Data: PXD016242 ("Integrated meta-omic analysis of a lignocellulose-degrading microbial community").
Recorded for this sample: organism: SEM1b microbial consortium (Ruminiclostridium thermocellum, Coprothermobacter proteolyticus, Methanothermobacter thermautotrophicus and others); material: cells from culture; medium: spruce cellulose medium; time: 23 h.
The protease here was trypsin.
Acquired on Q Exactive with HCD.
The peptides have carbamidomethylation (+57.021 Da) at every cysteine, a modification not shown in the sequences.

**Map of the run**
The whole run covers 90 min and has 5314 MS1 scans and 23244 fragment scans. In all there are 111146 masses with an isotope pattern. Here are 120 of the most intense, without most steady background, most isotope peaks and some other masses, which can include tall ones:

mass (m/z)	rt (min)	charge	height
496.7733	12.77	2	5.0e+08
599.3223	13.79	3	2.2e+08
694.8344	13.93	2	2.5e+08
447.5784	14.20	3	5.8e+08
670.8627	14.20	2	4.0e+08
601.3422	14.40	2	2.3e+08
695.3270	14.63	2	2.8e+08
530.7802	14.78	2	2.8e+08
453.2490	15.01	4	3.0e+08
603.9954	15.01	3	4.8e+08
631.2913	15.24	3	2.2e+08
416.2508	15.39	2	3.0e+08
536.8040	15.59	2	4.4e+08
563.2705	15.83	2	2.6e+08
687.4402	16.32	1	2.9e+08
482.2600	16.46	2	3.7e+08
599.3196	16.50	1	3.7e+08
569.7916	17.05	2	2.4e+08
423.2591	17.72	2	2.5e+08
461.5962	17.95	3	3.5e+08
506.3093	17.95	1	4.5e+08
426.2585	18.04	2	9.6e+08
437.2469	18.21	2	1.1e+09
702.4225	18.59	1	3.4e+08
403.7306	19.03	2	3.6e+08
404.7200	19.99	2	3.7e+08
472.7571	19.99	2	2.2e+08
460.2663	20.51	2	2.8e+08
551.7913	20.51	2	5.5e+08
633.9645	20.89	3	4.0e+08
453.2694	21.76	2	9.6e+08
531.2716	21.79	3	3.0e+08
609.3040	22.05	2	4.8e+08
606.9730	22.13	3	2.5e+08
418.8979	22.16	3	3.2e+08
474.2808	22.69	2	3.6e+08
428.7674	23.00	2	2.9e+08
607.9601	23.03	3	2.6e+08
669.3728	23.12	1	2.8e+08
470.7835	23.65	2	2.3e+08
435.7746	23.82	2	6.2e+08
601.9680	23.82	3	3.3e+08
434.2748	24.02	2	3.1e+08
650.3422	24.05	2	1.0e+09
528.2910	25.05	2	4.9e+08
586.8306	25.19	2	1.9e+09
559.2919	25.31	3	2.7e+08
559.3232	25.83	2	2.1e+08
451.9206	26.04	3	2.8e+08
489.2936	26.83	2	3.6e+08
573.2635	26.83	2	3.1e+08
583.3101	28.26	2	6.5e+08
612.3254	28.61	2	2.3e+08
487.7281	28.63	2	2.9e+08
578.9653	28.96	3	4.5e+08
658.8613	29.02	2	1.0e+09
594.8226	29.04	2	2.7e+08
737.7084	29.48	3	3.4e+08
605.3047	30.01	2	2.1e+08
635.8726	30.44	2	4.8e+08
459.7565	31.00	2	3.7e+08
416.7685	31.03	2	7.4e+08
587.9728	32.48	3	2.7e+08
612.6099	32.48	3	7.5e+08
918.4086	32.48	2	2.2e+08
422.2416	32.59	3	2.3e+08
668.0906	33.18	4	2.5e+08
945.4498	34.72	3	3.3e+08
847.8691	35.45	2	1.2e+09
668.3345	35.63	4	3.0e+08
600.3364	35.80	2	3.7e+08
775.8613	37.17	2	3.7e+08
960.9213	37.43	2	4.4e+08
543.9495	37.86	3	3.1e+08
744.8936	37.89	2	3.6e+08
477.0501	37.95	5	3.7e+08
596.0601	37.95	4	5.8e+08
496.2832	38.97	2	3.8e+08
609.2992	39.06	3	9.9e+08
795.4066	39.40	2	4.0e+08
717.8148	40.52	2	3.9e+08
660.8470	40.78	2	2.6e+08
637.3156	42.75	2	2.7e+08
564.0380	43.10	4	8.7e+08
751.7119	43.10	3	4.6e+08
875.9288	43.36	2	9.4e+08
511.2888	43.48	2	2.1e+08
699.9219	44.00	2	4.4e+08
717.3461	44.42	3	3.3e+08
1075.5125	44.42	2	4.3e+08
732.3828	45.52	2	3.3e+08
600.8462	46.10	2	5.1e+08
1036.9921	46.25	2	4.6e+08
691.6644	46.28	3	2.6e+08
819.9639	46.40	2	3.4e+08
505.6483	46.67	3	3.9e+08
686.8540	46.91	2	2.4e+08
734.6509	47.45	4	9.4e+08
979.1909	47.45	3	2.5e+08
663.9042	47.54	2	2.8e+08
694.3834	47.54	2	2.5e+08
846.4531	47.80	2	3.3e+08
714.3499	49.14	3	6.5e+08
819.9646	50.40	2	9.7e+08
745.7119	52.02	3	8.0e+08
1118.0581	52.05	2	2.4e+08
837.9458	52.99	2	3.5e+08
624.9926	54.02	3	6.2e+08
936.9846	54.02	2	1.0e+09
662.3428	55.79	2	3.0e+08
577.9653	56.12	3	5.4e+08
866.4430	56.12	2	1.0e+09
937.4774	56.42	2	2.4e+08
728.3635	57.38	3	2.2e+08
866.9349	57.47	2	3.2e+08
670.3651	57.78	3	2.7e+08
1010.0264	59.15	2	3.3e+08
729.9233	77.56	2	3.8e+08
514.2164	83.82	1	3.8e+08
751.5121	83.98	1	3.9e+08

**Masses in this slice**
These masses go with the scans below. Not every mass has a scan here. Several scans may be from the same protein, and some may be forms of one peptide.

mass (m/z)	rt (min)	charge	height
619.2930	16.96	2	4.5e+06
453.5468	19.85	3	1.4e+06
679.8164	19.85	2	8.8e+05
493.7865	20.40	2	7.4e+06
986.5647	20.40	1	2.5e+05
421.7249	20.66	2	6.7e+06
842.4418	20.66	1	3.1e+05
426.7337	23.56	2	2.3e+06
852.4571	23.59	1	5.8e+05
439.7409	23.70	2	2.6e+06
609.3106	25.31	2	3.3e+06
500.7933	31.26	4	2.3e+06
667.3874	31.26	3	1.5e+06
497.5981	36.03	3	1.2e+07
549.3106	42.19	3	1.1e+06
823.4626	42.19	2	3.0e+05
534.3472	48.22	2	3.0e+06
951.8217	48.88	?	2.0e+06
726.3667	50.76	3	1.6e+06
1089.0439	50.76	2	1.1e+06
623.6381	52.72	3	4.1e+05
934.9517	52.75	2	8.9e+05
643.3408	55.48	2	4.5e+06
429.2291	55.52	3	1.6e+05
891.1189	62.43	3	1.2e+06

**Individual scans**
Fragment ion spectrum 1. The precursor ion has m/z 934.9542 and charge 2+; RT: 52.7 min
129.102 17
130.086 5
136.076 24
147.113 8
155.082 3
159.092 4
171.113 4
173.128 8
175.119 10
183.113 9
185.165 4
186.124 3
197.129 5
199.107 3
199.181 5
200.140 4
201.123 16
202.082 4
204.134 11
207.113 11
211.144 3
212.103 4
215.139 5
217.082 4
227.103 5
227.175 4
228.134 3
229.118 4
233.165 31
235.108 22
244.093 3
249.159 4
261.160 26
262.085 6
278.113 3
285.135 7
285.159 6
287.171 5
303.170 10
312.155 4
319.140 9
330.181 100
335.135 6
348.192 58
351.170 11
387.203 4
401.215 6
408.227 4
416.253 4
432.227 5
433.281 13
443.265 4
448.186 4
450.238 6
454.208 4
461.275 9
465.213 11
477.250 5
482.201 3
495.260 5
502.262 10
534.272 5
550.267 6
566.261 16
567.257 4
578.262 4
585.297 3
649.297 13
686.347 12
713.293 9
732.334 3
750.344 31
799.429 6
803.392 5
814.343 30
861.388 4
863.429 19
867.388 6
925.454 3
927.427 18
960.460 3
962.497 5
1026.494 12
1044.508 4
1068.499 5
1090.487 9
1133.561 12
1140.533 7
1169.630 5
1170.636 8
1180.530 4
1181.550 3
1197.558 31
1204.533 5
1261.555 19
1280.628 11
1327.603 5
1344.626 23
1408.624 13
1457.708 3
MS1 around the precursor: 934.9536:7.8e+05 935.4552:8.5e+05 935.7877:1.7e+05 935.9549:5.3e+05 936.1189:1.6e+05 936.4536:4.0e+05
Possible peptides: {"LSFLFGNYITM[Oxidation]TNM[Oxidation]GK": "near certain"}
From: PDZ domain-containing protein (Cst_c07760, L7VIA5, Thermoclostridium stercorarium)
Peaks accounted for: 129.102 is y1-H2O+, 130.086 is y1-NH3+, 136.076 is imm(Y), 147.113 is y1+, 173.128 is a2+, 183.113 is b2-H2O+, 186.124 is y2-H2O+, 197.129 is internal-IT-H2O, 201.123 is b2+, 204.134 is y2+, 207.113 is internal-SF-CO, 215.139 is internal-IT, 233.165 is internal-FL-CO, 235.108 is internal-SF, 261.160 is internal-FL, 262.085 is internal-NM[Oxidation], 278.113 is internal-NY, 287.171 is y3-CH4SO+, 319.140 is internal-FGN, 330.181 is b3-H2O+, 335.135 is internal-GNY, 348.192 is b3+, 351.170 is y3+, 401.215 is y4-CH4SO+, 408.227 is internal-FLF, 432.227 is internal-LFGN, 433.281 is a4+, 443.265 is b4-H2O+, 448.186 is y4-NH3+, 461.275 is b4+, 465.213 is y4+, 482.201 is internal-FGNY, 495.260 is internal-SFLF, 502.262 is y5-CH4SO+, 566.261 is y5+, 649.297 is y6-CH4SO+, 713.293 is y6+, 750.344 is y7-CH4SO+, 814.343 is y7+, 863.429 is y8-CH4SO+, 925.454 is b8-NH3+, 927.427 is y8+, 1026.494 is y9-CH4SO+, 1090.487 is y9+, 1140.533 is y10-CH4SO+, 1197.558 is y11-CH4SO+, 1204.533 is y10+, 1261.555 is y11+, 1344.626 is y12-CH4SO+, 1408.624 is y12+, 1457.708 is y13-CH4SO+

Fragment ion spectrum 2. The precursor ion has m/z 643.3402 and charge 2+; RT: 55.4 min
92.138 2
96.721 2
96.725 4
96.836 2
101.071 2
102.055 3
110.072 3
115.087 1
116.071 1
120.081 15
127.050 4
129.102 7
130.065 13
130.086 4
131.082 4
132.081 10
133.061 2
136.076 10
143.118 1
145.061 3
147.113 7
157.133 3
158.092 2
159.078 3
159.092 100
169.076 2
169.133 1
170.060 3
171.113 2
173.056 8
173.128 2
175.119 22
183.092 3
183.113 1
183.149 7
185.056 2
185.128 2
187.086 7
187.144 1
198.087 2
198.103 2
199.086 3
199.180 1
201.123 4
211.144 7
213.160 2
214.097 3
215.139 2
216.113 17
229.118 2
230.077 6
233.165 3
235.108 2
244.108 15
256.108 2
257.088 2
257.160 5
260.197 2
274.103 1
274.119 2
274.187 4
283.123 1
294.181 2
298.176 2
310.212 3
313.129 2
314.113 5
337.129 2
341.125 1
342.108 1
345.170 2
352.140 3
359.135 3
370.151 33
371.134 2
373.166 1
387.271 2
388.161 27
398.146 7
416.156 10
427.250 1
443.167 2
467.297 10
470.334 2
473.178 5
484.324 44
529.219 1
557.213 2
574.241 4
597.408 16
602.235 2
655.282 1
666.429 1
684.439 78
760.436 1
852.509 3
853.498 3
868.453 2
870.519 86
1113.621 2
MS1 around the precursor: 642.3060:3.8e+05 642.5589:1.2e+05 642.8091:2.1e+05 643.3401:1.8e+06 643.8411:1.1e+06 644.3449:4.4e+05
Possible peptides: {"GDGWWSLPIVR": "near certain"}
From: LmbIH (COPRO5265_0061, B5Y6N6, Coprothermobacter proteolyticus)
Peaks accounted for: 145.061 is a2+, 158.092 is y1-NH3+, 159.092 is imm(W), 173.056 is b2+, 173.128 is internal-SL-CO, 175.119 is y1+, 183.113 is internal-SL-H2O, 183.149 is internal-LP-CO, 201.123 is internal-SL, 211.144 is internal-LP, 213.160 is internal-IV, 216.113 is internal-GW-CO, 230.077 is b3+, 244.108 is internal-GW, 256.108 is internal-WS-H2O, 257.160 is y2-NH3+, 274.119 is internal-WS, 274.187 is y2+, 298.176 is internal-SLP, 310.212 is internal-PIV, 345.170 is internal-WW-CO, 359.135 is internal-DGW, 373.166 is internal-WW, 387.271 is y3+, 388.161 is a4+, 398.146 is b4-H2O+, 416.156 is b4+, 427.250 is y7-NH3++, 467.297 is y4-NH3+, 484.324 is y4+, 574.241 is a5+, 597.408 is y5+, 602.235 is b5+, 666.429 is y6-H2O+, 684.439 is y6+, 852.509 is y7-H2O+, 853.498 is y7-NH3+, 870.519 is y7+, 1113.621 is y9+

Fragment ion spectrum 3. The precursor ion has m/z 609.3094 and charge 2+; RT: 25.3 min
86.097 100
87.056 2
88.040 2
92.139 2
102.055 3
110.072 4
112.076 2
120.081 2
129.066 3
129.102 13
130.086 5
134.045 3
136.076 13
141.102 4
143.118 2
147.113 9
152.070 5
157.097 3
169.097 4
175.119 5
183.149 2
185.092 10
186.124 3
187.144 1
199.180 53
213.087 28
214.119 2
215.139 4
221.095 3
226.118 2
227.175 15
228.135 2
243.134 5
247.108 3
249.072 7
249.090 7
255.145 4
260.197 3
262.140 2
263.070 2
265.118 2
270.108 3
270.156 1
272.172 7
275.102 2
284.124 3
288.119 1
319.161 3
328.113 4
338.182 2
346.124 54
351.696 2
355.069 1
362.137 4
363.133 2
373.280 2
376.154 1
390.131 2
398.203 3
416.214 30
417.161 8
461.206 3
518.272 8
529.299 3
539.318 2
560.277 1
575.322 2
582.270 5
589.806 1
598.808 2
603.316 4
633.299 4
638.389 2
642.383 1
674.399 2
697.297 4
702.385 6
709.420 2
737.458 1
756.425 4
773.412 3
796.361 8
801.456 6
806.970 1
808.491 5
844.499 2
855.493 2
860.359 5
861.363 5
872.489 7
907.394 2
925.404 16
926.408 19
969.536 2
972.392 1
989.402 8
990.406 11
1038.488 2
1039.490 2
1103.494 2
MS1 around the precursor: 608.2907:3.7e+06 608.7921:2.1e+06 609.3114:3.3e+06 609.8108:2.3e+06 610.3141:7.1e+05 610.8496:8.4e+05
Possible peptides: {"M[Oxidation]TNVNLLPGDK": "very likely"}
From: LmbIH (COPRO5265_0061, B5Y6N6, Coprothermobacter proteolyticus)
Peaks accounted for: 86.097 is imm(L/I), 87.056 is imm(N), 88.040 is imm(D), 129.102 is y1-H2O+, 130.086 is y1-NH3+, 147.113 is y1+, 185.092 is b2-CH4SO+, 221.095 is a2+, 249.090 is b2+, 262.140 is y2+, 270.108 is internal-PGD, 319.161 is y3+, 363.133 is b3+, 398.203 is y4-H2O+, 416.214 is y4+, 529.299 is y5+, 642.383 is y6+, 756.425 is y7+, 855.493 is y8+, 969.536 is y9+

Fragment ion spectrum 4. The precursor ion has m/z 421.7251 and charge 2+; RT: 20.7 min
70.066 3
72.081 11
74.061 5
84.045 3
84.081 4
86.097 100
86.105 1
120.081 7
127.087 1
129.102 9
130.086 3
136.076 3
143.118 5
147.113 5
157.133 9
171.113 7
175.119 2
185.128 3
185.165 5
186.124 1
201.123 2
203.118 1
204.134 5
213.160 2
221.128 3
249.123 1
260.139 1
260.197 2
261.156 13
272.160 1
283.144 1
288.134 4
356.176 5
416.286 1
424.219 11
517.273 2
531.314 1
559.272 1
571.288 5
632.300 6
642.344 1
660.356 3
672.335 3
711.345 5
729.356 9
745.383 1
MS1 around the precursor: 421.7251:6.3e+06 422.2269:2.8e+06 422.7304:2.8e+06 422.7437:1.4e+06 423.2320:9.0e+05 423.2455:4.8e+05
Possible peptides: {"LGTFYGGK": "near certain"}
From: Pyruvate kinase (pyk, F4LWJ6, Tepidanaerobacter acetatoxydans)
Peaks accounted for: 74.061 is imm(T), 84.081 is imm(K-NH3), 86.097 is imm(L/I), 120.081 is imm(F), 129.102 is y1-H2O+, 130.086 is y1-NH3+, 136.076 is imm(Y), 143.118 is a2+, 147.113 is y1+, 171.113 is b2+, 186.124 is y2-H2O+, 204.134 is y2+, 221.128 is internal-TF-CO, 249.123 is internal-TF, 261.156 is y3+, 272.160 is b3+, 356.176 is y7-H2O++, 424.219 is y4+, 571.288 is y5+, 672.335 is y6+, 711.345 is y7-H2O+, 729.356 is y7+

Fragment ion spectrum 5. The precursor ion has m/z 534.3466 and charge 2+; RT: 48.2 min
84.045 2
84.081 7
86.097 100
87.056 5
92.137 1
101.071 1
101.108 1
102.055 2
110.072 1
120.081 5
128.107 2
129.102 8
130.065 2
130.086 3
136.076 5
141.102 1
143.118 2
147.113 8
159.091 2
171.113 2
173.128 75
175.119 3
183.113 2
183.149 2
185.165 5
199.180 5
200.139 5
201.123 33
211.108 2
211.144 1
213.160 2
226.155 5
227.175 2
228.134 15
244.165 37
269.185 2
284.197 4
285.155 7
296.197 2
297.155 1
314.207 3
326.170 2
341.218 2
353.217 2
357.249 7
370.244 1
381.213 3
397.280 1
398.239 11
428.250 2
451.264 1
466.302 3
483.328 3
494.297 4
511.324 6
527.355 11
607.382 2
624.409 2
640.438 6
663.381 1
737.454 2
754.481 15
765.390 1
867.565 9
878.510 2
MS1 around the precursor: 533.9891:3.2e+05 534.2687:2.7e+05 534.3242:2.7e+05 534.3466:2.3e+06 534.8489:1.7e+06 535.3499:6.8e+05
Possible peptides: {"SLINIGLLPK": "near certain"}
From: Ferredoxin (Cthe_2787, A3DJ57, Acetivibrio thermocellus)
Peaks accounted for: 84.081 is imm(K-NH3), 86.097 is imm(L/I), 87.056 is imm(N), 101.108 is imm(K), 129.102 is y1-H2O+, 130.086 is y1-NH3+, 143.118 is internal-IG-CO, 147.113 is y1+, 171.113 is internal-IG, 173.128 is a2+, 183.113 is b2-H2O+, 183.149 is internal-LP-CO, 199.180 is internal-LI-CO, 200.139 is internal-IN-CO, 201.123 is b2+, 211.144 is internal-LP, 226.155 is y2-H2O+, 227.175 is internal-LI, 228.134 is internal-IN, 244.165 is y2+, 284.197 is internal-IGL, 285.155 is internal-NIG, 296.197 is b3-H2O+, 314.207 is b3+, 341.218 is internal-LIN, 357.249 is y3+, 397.280 is internal-IGLL, 398.239 is internal-INIG, 428.250 is b4+, 527.355 is y5+, 640.438 is y6+, 737.454 is y7-NH3+, 754.481 is y7+, 867.565 is y8+

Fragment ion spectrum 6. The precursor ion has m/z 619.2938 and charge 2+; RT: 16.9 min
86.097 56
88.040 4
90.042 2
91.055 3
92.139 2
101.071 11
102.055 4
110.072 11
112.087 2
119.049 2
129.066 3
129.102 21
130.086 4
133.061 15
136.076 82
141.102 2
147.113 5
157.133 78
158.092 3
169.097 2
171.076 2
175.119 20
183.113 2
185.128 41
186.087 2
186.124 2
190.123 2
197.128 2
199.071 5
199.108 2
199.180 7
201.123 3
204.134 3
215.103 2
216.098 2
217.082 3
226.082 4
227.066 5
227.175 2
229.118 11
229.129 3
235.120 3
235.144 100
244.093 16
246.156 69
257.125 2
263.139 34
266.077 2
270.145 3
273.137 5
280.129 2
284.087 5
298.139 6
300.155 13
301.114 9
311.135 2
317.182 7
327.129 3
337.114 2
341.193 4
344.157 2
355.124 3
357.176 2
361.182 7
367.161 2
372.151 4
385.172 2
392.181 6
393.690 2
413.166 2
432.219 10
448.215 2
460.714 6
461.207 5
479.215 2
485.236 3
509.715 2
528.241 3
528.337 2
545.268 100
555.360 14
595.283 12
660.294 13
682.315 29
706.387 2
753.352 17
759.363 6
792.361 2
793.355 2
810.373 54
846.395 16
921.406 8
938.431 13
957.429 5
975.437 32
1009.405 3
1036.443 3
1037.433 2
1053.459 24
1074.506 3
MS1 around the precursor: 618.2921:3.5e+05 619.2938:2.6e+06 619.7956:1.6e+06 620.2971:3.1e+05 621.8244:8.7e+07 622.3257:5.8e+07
Possible peptides: {"ALDQGASYADAR": "near certain"}
From: LmbIH (COPRO5265_0061, B5Y6N6, Coprothermobacter proteolyticus)
Peaks accounted for: 86.097 is imm(L/I), 88.040 is imm(D), 101.071 is imm(Q), 112.087 is imm(R-NH3), 129.066 is internal-GA, 136.076 is imm(Y), 157.133 is a2+, 158.092 is y1-NH3+, 175.119 is y1+, 185.128 is b2+, 186.087 is internal-QG, 201.123 is internal-LD-CO, 216.098 is internal-GAS, 229.118 is internal-LD, 229.129 is y2-NH3+, 244.093 is internal-DQ, 246.156 is y2+, 257.125 is internal-QGA, 300.155 is b3+, 301.114 is internal-DQG, 344.157 is y3-NH3+, 357.176 is internal-LDQ, 361.182 is y3+, 372.151 is internal-DQGA, 432.219 is y4+, 460.714 is y9-H2O++, 461.207 is y9-NH3++, 485.236 is b5+, 595.283 is y5+, 682.315 is y6+, 753.352 is y7+, 792.361 is y8-H2O+, 810.373 is y8+, 921.406 is y9-NH3+, 938.431 is y9+, 1053.459 is y10+

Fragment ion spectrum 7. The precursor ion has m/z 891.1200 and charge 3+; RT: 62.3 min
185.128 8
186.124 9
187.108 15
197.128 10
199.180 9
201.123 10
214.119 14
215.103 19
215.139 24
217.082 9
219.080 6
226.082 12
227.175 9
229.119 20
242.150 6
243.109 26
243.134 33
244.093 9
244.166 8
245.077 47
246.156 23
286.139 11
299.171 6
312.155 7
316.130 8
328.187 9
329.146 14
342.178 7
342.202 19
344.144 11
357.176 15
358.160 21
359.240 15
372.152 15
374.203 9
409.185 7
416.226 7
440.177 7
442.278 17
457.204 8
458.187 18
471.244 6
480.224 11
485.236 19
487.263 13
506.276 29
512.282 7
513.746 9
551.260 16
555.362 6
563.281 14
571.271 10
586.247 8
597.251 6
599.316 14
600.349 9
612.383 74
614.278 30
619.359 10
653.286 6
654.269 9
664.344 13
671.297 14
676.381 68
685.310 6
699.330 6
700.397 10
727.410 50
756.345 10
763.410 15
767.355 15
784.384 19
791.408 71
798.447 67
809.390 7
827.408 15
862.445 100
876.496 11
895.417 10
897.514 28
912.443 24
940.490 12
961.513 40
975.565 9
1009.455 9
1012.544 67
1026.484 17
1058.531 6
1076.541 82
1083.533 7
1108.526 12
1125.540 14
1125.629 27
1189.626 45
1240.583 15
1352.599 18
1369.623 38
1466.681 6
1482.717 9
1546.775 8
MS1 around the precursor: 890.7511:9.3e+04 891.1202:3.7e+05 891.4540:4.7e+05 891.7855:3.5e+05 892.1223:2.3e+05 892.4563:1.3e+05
Possible peptides: {"IENREGVQN[Deamidated]IDEIINAADGIM[Oxidation]IAR": "toss-up", "IENREGVQNIDEIIN[Deamidated]AADGIM[Oxidation]IAR": "long shot", "IEN[Deamidated]REGVQNIDEIINAADGIM[Oxidation]IAR": "long shot", "IENREGVQ[Deamidated]NIDEIINAADGIM[Oxidation]IAR": "long shot"}
From: Pyruvate kinase (pyk, F4LWJ6, Tepidanaerobacter acetatoxydans)
Peaks accounted for (first sequence): 215.139 is a2+, 243.134 is b2+, 244.093 is internal-ADG, 246.156 is y2+, 286.139 is internal-EGV, 299.171 is internal-INA, 344.144 is internal-N[Deamidated]ID, 357.176 is b3+, 358.160 is internal-IDE, 359.240 is y3+, 372.152 is internal-NAAD, 442.278 is y4-CH4SO+, 471.244 is internal-IDEI, 506.276 is y4+, 555.362 is y5-CH4SO+, 612.383 is y6-CH4SO+, 619.359 is y5+, 676.381 is y6+, 727.410 is y7-CH4SO+, 791.408 is y7+, 798.447 is y8-CH4SO+, 862.445 is y8+, 1083.533 is b20++

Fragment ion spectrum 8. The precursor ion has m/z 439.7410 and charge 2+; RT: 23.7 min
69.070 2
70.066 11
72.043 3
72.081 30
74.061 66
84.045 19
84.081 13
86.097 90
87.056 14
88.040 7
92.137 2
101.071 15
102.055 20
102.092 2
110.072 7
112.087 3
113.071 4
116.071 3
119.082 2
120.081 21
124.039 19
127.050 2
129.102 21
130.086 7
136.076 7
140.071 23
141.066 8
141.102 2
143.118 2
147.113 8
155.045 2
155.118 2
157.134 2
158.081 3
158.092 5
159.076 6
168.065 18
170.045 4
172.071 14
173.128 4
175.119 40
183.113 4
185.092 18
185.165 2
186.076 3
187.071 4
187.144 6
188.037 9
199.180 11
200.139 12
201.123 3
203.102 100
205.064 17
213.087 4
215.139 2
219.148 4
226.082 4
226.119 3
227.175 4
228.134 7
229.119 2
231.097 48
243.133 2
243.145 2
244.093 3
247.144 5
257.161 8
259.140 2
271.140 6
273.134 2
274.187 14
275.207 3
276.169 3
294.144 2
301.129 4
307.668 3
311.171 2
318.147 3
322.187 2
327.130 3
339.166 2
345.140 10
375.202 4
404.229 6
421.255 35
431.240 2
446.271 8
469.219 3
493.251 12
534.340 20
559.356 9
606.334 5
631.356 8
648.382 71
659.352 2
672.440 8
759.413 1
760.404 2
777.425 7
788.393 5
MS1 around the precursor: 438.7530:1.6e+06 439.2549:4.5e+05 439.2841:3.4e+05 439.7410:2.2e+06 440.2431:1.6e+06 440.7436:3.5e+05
Possible peptides: {"TENIFVR": "near certain"}
From: LmbIH (COPRO5265_0061, B5Y6N6, Coprothermobacter proteolyticus)
Peaks accounted for: 72.081 is imm(V), 74.061 is a1+, 84.045 is imm(E-H2O), 86.097 is imm(L/I), 87.056 is imm(N), 102.055 is imm(E), 112.087 is imm(R-NH3), 120.081 is imm(F), 158.092 is y1-NH3+, 175.119 is y1+, 200.139 is internal-NI-CO, 203.102 is a2+, 213.087 is b2-H2O+, 219.148 is internal-FV-CO, 226.082 is internal-EN-H2O, 228.134 is internal-NI, 231.097 is b2+, 244.093 is internal-EN, 247.144 is internal-FV, 257.161 is y2-NH3+, 274.187 is y2+, 327.130 is b3-H2O+, 345.140 is b3+, 375.202 is internal-NIF, 404.229 is y3-NH3+, 421.255 is y3+, 534.340 is y4+, 631.356 is y5-NH3+, 648.382 is y5+, 759.413 is y6-H2O+, 760.404 is y6-NH3+, 777.425 is y6+

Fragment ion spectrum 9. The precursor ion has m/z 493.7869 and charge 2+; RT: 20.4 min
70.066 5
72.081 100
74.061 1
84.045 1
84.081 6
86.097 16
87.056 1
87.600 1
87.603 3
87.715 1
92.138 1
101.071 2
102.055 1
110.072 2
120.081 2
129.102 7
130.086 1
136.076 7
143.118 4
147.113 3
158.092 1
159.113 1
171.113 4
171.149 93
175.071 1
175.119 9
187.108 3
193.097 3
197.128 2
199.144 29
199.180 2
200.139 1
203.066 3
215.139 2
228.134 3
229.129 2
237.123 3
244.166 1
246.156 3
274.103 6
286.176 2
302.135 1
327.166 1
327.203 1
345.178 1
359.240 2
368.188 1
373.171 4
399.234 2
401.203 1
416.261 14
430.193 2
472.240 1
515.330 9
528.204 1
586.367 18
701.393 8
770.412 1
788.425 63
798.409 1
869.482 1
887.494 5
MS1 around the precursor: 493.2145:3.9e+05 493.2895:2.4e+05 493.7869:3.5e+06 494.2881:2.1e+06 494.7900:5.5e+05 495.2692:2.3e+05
Possible peptides: {"VVSDAVGIAR": "near certain"}
From: LmbIH (COPRO5265_0061, B5Y6N6, Coprothermobacter proteolyticus)
Peaks accounted for: 72.081 is imm(V), 86.097 is imm(L/I), 143.118 is internal-AV-CO, 158.092 is y1-NH3+, 159.113 is internal-VS-CO, 171.113 is internal-AV, 171.149 is a2+, 175.071 is internal-SD-CO, 175.119 is y1+, 187.108 is internal-VS, 199.144 is b2+, 203.066 is internal-SD, 228.134 is internal-AVG, 229.129 is y2-NH3+, 246.156 is y2+, 274.103 is internal-SDA, 286.176 is b3+, 302.135 is internal-VSD, 359.240 is y3+, 373.171 is internal-VSDA, 399.234 is y4-NH3+, 401.203 is b4+, 416.261 is y4+, 472.240 is b5+, 515.330 is y5+, 586.367 is y6+, 701.393 is y7+, 770.412 is y8-H2O+, 788.425 is y8+, 869.482 is y9-H2O+, 887.494 is y9+

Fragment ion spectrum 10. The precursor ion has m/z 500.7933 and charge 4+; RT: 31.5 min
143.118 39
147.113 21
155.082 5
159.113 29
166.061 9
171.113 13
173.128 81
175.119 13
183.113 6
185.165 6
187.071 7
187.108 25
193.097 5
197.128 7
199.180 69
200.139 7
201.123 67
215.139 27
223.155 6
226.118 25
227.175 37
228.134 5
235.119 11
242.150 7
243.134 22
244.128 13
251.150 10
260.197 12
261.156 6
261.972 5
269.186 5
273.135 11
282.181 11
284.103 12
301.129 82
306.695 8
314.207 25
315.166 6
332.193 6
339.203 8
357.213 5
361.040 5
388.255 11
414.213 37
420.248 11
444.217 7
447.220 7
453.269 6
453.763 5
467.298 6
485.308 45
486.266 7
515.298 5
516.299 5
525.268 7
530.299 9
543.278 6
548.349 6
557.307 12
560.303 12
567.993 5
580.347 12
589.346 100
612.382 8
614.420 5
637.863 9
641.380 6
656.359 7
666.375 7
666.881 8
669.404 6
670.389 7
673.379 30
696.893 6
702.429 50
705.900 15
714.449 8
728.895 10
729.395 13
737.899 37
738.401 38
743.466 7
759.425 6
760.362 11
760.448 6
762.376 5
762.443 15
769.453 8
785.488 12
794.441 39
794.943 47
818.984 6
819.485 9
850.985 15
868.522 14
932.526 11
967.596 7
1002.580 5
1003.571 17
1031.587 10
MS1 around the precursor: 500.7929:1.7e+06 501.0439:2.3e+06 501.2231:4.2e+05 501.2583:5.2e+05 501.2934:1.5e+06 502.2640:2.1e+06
Possible peptides: {"VSLLLEADKVM[Oxidation]ATKPQLK": "near certain"}
From: LmbIH (COPRO5265_0061, B5Y6N6, Coprothermobacter proteolyticus)
Peaks accounted for: 147.113 is y1+, 159.113 is a2+, 187.108 is b2+, 260.197 is y2+, 282.181 is b3-H2O+, 314.207 is internal-SLL, 315.166 is internal-ADK, 339.203 is internal-PQL, 388.255 is y3+, 467.298 is y4-H2O+, 485.308 is y4+, 516.299 is y9++, 548.349 is y10-CH4SO++, 580.347 is y10++, 637.863 is y11++, 641.380 is y12-CH4SO++, 673.379 is y12++, 705.900 is y13-CH4SO++, 714.449 is y6+, 728.895 is y13-H2O++, 729.395 is y13-H2O++ iso1, 737.899 is y13++, 738.401 is y13++ iso1, 762.443 is y14-CH4SO++, 785.488 is y7+, 794.441 is y14++, 794.943 is y14++ iso1, 818.984 is y15-CH4SO++, 819.485 is y15-CH4SO++ iso1, 850.985 is y15++, 868.522 is y8-CH4SO+, 932.526 is y8+, 967.596 is y9-CH4SO+, 1031.587 is y9+

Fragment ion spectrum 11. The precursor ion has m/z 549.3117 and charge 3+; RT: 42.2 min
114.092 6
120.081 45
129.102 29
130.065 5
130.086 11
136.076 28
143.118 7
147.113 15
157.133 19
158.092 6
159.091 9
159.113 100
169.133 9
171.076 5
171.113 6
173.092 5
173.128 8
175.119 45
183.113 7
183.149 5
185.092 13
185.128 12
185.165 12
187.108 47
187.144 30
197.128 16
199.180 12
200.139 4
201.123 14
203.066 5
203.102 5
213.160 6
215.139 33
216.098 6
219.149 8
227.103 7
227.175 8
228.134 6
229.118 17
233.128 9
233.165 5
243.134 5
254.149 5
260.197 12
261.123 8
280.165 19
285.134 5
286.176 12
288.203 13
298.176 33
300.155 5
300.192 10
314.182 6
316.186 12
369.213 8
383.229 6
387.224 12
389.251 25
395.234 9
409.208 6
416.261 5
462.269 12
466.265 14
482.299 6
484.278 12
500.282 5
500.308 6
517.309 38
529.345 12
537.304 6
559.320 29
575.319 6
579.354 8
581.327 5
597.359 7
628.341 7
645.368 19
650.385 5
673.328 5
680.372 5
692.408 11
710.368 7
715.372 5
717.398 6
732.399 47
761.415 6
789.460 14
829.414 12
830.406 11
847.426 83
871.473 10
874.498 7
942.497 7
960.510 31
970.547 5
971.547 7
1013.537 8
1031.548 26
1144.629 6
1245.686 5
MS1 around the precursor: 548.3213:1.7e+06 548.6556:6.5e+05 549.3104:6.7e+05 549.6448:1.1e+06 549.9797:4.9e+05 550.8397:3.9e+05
Possible peptides: {"SVITTLAIDSQQTIR": "near certain"}
From: Flagellar hook-associated protein 1 (flgK, A3DHL6, Acetivibrio thermocellus)
Peaks accounted for: 157.133 is internal-LA-CO, 158.092 is y1-NH3+, 159.113 is a2+, 175.119 is y1+, 185.092 is internal-TT-H2O, 185.128 is internal-LA, 185.165 is internal-VI-CO, 187.108 is b2+, 187.144 is internal-IT-CO, 197.128 is internal-IT-H2O, 201.123 is internal-ID-CO, 203.066 is internal-DS, 203.102 is internal-TT, 213.160 is internal-VI, 215.139 is internal-IT, 216.098 is internal-SQ, 229.118 is internal-ID, 286.176 is internal-TLA, 288.203 is y2+, 298.176 is internal-ITT-H2O, 300.155 is internal-AID, 300.192 is b3+, 314.182 is y5-H2O++, 316.186 is internal-ITT, 383.229 is b4-H2O+, 387.224 is internal-TTLA, 389.251 is y3+, 484.278 is b5-H2O+, 500.282 is y4-NH3+, 517.309 is y4+, 597.359 is b6-H2O+, 628.341 is y5-NH3+, 645.368 is y5+, 715.372 is y6-NH3+, 732.399 is y6+, 829.414 is y7-H2O+, 830.406 is y7-NH3+, 847.426 is y7+, 942.497 is y8-H2O+, 960.510 is y8+, 1013.537 is y9-H2O+, 1031.548 is y9+, 1144.629 is y10+, 1245.686 is y11+

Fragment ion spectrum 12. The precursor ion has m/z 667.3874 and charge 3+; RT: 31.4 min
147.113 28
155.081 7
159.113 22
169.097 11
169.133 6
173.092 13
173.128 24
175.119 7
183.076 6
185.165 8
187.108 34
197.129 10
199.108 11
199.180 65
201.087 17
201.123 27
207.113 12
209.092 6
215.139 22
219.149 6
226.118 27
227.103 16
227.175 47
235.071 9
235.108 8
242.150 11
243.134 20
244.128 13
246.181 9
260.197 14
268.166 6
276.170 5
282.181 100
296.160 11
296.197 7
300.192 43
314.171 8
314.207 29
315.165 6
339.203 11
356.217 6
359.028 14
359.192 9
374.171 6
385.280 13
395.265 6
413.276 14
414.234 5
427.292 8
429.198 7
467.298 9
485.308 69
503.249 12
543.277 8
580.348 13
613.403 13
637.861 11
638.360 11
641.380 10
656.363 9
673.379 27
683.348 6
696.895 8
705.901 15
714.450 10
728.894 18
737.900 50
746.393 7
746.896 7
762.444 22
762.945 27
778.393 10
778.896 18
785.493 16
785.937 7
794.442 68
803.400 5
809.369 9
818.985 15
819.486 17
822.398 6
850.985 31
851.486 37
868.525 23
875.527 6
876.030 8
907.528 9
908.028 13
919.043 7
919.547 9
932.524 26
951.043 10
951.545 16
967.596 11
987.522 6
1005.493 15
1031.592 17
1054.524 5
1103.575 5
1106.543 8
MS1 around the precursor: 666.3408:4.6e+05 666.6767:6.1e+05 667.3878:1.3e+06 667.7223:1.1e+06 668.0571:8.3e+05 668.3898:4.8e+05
The same neutral mass as scan 10, at another charge and at about the same time. Recurring here: that scan's y8+, y9+, y10++, y11++, y12++, y13++, y14++ and y15++.
Possible peptides: {"VSLLLEADKVM[Oxidation]ATKPQLK": "near certain"}
From: LmbIH (COPRO5265_0061, B5Y6N6, Coprothermobacter proteolyticus)
Peaks accounted for: 147.113 is y1+, 155.081 is internal-AT-H2O, 159.113 is a2+, 169.097 is b2-H2O+, 173.092 is internal-AT, 173.128 is internal-SL-CO, 183.076 is internal-EA-H2O, 187.108 is b2+, 199.180 is internal-LL-CO, 201.087 is internal-EA, 201.123 is internal-SL, 215.139 is internal-LE-CO, 226.118 is internal-PQ, 227.175 is internal-LL, 242.150 is internal-QL, 243.134 is internal-LE, 244.128 is internal-DK, 260.197 is y2+, 282.181 is b3-H2O+, 296.160 is internal-LEA-H2O, 296.197 is internal-SLL-H2O, 300.192 is b3+, 314.171 is internal-LEA, 314.207 is internal-SLL, 315.165 is internal-ADK, 339.203 is internal-PQL, 356.217 is internal-LLE, 385.280 is a4+, 395.265 is b4-H2O+, 413.276 is b4+, 414.234 is internal-ADKV, 427.292 is internal-SLLL, 429.198 is internal-LEAD, 467.298 is y4-H2O+, 485.308 is y4+, 580.348 is y10++, 613.403 is y5+, 637.861 is y11++, 638.360 is y11++ iso1, 641.380 is y12-CH4SO++, 673.379 is y12++, 705.901 is y13-CH4SO++, 714.450 is y6+, 728.894 is y13-H2O++, 737.900 is y13++, 762.444 is y14-CH4SO++, 762.945 is y14-CH4SO++ iso1, 785.493 is y7+, 785.937 is y14-NH3++, 794.442 is y14++, 818.985 is y15-CH4SO++, 819.486 is y15-CH4SO++ iso1, 850.985 is y15++, 851.486 is y15++ iso1, 868.525 is y8-CH4SO+, 875.527 is y16-CH4SO++, 876.030 is y16-CH4SO++ iso1, 907.528 is y16++, 908.028 is y16++ iso1, 919.043 is y17-CH4SO++, 919.547 is y17-CH4SO++ iso1, 932.524 is y8+, 951.043 is y17++, 951.545 is b9-H2O+, 967.596 is y9-CH4SO+, 1031.592 is y9+

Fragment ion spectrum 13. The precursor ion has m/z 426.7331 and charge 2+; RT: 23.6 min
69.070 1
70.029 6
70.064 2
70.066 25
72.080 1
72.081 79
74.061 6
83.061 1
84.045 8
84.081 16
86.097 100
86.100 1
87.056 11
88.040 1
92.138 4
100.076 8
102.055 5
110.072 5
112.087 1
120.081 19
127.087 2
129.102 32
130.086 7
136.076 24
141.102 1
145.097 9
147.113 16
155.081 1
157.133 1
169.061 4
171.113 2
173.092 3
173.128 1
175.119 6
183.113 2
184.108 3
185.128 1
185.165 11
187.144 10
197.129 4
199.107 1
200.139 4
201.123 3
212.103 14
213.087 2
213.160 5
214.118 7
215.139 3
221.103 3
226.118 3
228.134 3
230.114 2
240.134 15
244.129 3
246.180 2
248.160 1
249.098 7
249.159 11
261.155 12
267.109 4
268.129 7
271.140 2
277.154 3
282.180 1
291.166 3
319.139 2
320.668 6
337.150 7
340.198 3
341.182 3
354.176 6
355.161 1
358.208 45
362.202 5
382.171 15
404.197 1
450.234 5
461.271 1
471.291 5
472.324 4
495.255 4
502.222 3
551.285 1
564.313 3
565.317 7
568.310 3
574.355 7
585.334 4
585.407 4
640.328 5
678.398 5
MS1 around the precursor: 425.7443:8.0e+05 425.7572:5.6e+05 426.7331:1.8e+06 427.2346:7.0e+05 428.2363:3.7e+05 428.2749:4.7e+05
Possible peptides: {"[Gln->pyro-Glu]-QGVNIPNK": "near certain"}
From: Pyruvate kinase (pyk, F4LWJ6, Tepidanaerobacter acetatoxydans)
Peaks accounted for: 70.066 is imm(P), 72.081 is imm(V), 84.045 is a1+, 84.081 is imm(K-NH3), 86.097 is imm(L/I), 87.056 is imm(N), 129.102 is y1-H2O+, 130.086 is y1-NH3+, 147.113 is y1+, 169.061 is b2+, 184.108 is internal-PN-CO, 200.139 is internal-NI-CO, 212.103 is internal-PN, 214.118 is internal-VN, 228.134 is internal-NI, 240.134 is a3+, 244.129 is y2-NH3+, 261.155 is y2+, 268.129 is b3+, 271.140 is internal-GVN, 340.198 is y3-H2O+, 341.182 is y3-NH3+, 354.176 is a4+, 358.208 is y3+, 382.171 is b4+, 471.291 is y4+, 495.255 is b5+, 568.310 is y5-NH3+, 585.334 is y5+

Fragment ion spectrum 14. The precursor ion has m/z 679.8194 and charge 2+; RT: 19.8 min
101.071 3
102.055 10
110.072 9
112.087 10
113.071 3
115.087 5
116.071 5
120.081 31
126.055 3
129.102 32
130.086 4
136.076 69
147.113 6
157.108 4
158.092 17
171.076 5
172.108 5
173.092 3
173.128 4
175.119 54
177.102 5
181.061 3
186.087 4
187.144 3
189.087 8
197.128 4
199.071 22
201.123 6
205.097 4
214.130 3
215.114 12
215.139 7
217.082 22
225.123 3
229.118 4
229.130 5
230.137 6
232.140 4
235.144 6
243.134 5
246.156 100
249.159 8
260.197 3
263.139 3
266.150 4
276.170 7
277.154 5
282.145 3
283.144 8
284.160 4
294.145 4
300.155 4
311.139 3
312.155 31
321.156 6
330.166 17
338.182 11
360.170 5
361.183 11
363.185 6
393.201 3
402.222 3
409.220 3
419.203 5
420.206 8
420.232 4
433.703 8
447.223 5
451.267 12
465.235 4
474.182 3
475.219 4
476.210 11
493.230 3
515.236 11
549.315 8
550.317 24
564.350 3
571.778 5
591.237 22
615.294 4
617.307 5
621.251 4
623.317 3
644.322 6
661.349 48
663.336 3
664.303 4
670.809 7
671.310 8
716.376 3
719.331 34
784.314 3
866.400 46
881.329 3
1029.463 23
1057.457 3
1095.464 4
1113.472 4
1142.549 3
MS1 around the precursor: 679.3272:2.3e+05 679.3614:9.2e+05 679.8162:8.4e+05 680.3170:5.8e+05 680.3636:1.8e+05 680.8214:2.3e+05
Possible peptides: {"ESLYFKDDDAR": "near certain"}
From: PDZ domain-containing protein (Cst_c07760, L7VIA5, Thermoclostridium stercorarium)
Peaks accounted for: 102.055 is a1+, 112.087 is imm(R-NH3), 120.081 is imm(F), 136.076 is imm(Y), 157.108 is y1-H2O+, 158.092 is y1-NH3+, 173.128 is internal-SL-CO, 175.119 is y1+, 189.087 is a2+, 199.071 is b2-H2O+, 201.123 is internal-SL, 217.082 is b2+, 229.130 is y2-NH3+, 246.156 is y2+, 249.159 is internal-LY-CO, 276.170 is internal-FK, 277.154 is internal-LY, 283.144 is internal-YF-CO, 311.139 is internal-YF, 312.155 is b3-H2O+, 330.166 is b3+, 360.170 is y6++, 361.183 is y3+, 433.703 is y7++, 465.235 is a4+, 474.182 is internal-KDDD, 475.219 is b4-H2O+, 476.210 is y4+, 493.230 is b4+, 515.236 is y8++, 571.778 is y9++, 591.237 is y5+, 615.294 is y10++, 670.809 is p-H2O++, 671.310 is p-H2O++ iso1, 719.331 is y6+, 866.400 is y7+, 1029.463 is y8+, 1095.464 is b9-H2O+, 1113.472 is b9+, 1142.549 is y9+

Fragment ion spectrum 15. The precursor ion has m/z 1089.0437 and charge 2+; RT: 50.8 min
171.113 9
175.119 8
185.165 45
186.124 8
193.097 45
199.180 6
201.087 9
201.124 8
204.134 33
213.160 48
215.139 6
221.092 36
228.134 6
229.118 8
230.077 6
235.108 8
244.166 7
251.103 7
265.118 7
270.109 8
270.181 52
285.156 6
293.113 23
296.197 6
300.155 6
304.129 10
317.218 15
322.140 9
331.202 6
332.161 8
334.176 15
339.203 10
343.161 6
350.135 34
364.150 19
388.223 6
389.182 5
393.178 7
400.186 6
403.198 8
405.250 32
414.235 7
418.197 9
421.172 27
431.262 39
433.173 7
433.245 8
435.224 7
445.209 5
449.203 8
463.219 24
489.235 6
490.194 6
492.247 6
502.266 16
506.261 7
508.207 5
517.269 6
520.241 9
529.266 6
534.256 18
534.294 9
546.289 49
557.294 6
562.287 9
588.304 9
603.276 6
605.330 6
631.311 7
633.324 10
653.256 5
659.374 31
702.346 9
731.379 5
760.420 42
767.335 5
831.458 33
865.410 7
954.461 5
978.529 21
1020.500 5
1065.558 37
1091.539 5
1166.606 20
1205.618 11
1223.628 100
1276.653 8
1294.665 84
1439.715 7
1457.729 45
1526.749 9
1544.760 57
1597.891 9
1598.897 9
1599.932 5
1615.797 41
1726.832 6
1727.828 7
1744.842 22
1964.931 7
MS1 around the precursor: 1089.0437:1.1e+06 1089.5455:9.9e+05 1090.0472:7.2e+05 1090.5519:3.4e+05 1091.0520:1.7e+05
Possible peptides: {"VLGYEASYAGTSFATLDNLGK": "near certain"}
From: LmbIH (COPRO5265_0061, B5Y6N6, Coprothermobacter proteolyticus)
Peaks accounted for: 171.113 is internal-LG, 185.165 is a2+, 186.124 is y2-H2O+, 193.097 is internal-GY-CO, 201.087 is internal-EA, 201.124 is internal-LD-CO, 204.134 is y2+, 213.160 is b2+, 215.139 is internal-TL, 221.092 is internal-GY, 228.134 is internal-NL, 229.118 is internal-LD, 230.077 is internal-DN, 235.108 is internal-YA, 251.103 is internal-SY, 265.118 is internal-YE-CO, 270.181 is b3+, 285.156 is internal-NLG, 293.113 is internal-YE, 304.129 is internal-ASY-H2O, 317.218 is y3+, 322.140 is internal-ASY, 334.176 is internal-LGY, 343.161 is internal-LDN, 350.135 is internal-GYE, 364.150 is internal-YEA, 393.178 is internal-ASYA, 400.186 is internal-DNLG, 405.250 is a4+, 414.235 is y4-NH3+, 421.172 is internal-GYEA, 431.262 is y4+, 433.245 is b4+, 463.219 is internal-LGYE, 529.266 is y5-NH3+, 534.294 is a5+, 546.289 is y5+, 562.287 is b5+, 605.330 is a6+, 633.324 is b6+, 659.374 is y6+, 702.346 is b7-H2O+, 760.420 is y7+, 831.458 is y8+, 865.410 is b8-H2O+, 954.461 is b9+, 978.529 is y9+, 1065.558 is y10+, 1166.606 is y11+, 1205.618 is y12-H2O+, 1223.628 is y12+, 1276.653 is y13-H2O+, 1294.665 is y13+, 1439.715 is y14-H2O+, 1457.729 is y14+, 1526.749 is y15-H2O+, 1544.760 is y15+, 1615.797 is y16+, 1726.832 is y17-H2O+, 1727.828 is y17-NH3+, 1744.842 is y17+, 1964.931 is y19+

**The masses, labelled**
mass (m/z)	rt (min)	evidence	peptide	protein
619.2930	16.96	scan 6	ALDQGASYADAR	LmbIH (B5Y6N6)
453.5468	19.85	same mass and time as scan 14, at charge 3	ESLYFKDDDAR	PDZ domain-containing protein (L7VIA5)
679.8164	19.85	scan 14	ESLYFKDDDAR	PDZ domain-containing protein (L7VIA5)
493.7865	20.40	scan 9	VVSDAVGIAR	LmbIH (B5Y6N6)
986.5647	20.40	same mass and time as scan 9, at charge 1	VVSDAVGIAR	LmbIH (B5Y6N6)
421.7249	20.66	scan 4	LGTFYGGK	pyk
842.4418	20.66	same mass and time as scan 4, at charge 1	LGTFYGGK	pyk
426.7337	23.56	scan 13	[Gln->pyro-Glu]-QGVNIPNK	pyk
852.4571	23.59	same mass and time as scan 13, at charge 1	[Gln->pyro-Glu]-QGVNIPNK	pyk
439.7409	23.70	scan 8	TENIFVR	LmbIH (B5Y6N6)
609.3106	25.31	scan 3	M[Oxidation]TNVNLLPGDK	LmbIH (B5Y6N6)
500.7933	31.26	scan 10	VSLLLEADKVM[Oxidation]ATKPQLK	LmbIH (B5Y6N6)
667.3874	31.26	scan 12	VSLLLEADKVM[Oxidation]ATKPQLK	LmbIH (B5Y6N6)
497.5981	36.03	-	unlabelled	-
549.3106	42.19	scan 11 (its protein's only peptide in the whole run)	SVITTLAIDSQQTIR	flgK (rests on one peptide)
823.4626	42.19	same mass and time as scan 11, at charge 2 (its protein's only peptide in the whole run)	SVITTLAIDSQQTIR	flgK (rests on one peptide)
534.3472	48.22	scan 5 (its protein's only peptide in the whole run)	SLINIGLLPK	Ferredoxin (A3DJ57) (rests on one peptide)
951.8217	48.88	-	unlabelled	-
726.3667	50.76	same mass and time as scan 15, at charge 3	VLGYEASYAGTSFATLDNLGK	LmbIH (B5Y6N6)
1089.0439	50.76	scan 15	VLGYEASYAGTSFATLDNLGK	LmbIH (B5Y6N6)
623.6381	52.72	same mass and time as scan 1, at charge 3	LSFLFGNYITM[Oxidation]TNM[Oxidation]GK	PDZ domain-containing protein (L7VIA5)
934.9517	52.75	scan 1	LSFLFGNYITM[Oxidation]TNM[Oxidation]GK	PDZ domain-containing protein (L7VIA5)
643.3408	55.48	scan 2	GDGWWSLPIVR	LmbIH (B5Y6N6)
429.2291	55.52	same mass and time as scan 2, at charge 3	GDGWWSLPIVR	LmbIH (B5Y6N6)
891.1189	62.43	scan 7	IENREGVQN[Deamidated]IDEIINAADGIM[Oxidation]IAR (uncertain)	pyk

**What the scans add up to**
- Scans 1 and 14: 2 peptides of PDZ domain-containing protein (Cst_c07760, L7VIA5, Thermoclostridium stercorarium). These scans cover residues 106-132 of its 434 residues.
- Scans 2, 3, 6, 8, 9, 10, 12 and 15: 7 peptides of LmbIH (COPRO5265_0061, B5Y6N6, Coprothermobacter proteolyticus). These scans cover residues 4-15, 21-27, 66-75, 114-131, 251-271 and 337-358 of its 469 residues.
- Scans 4, 7 and 13: 3 peptides of Pyruvate kinase (pyk, F4LWJ6, Tepidanaerobacter acetatoxydans). These scans cover residues 74-81, 154-161 and 219-242 of its 479 residues.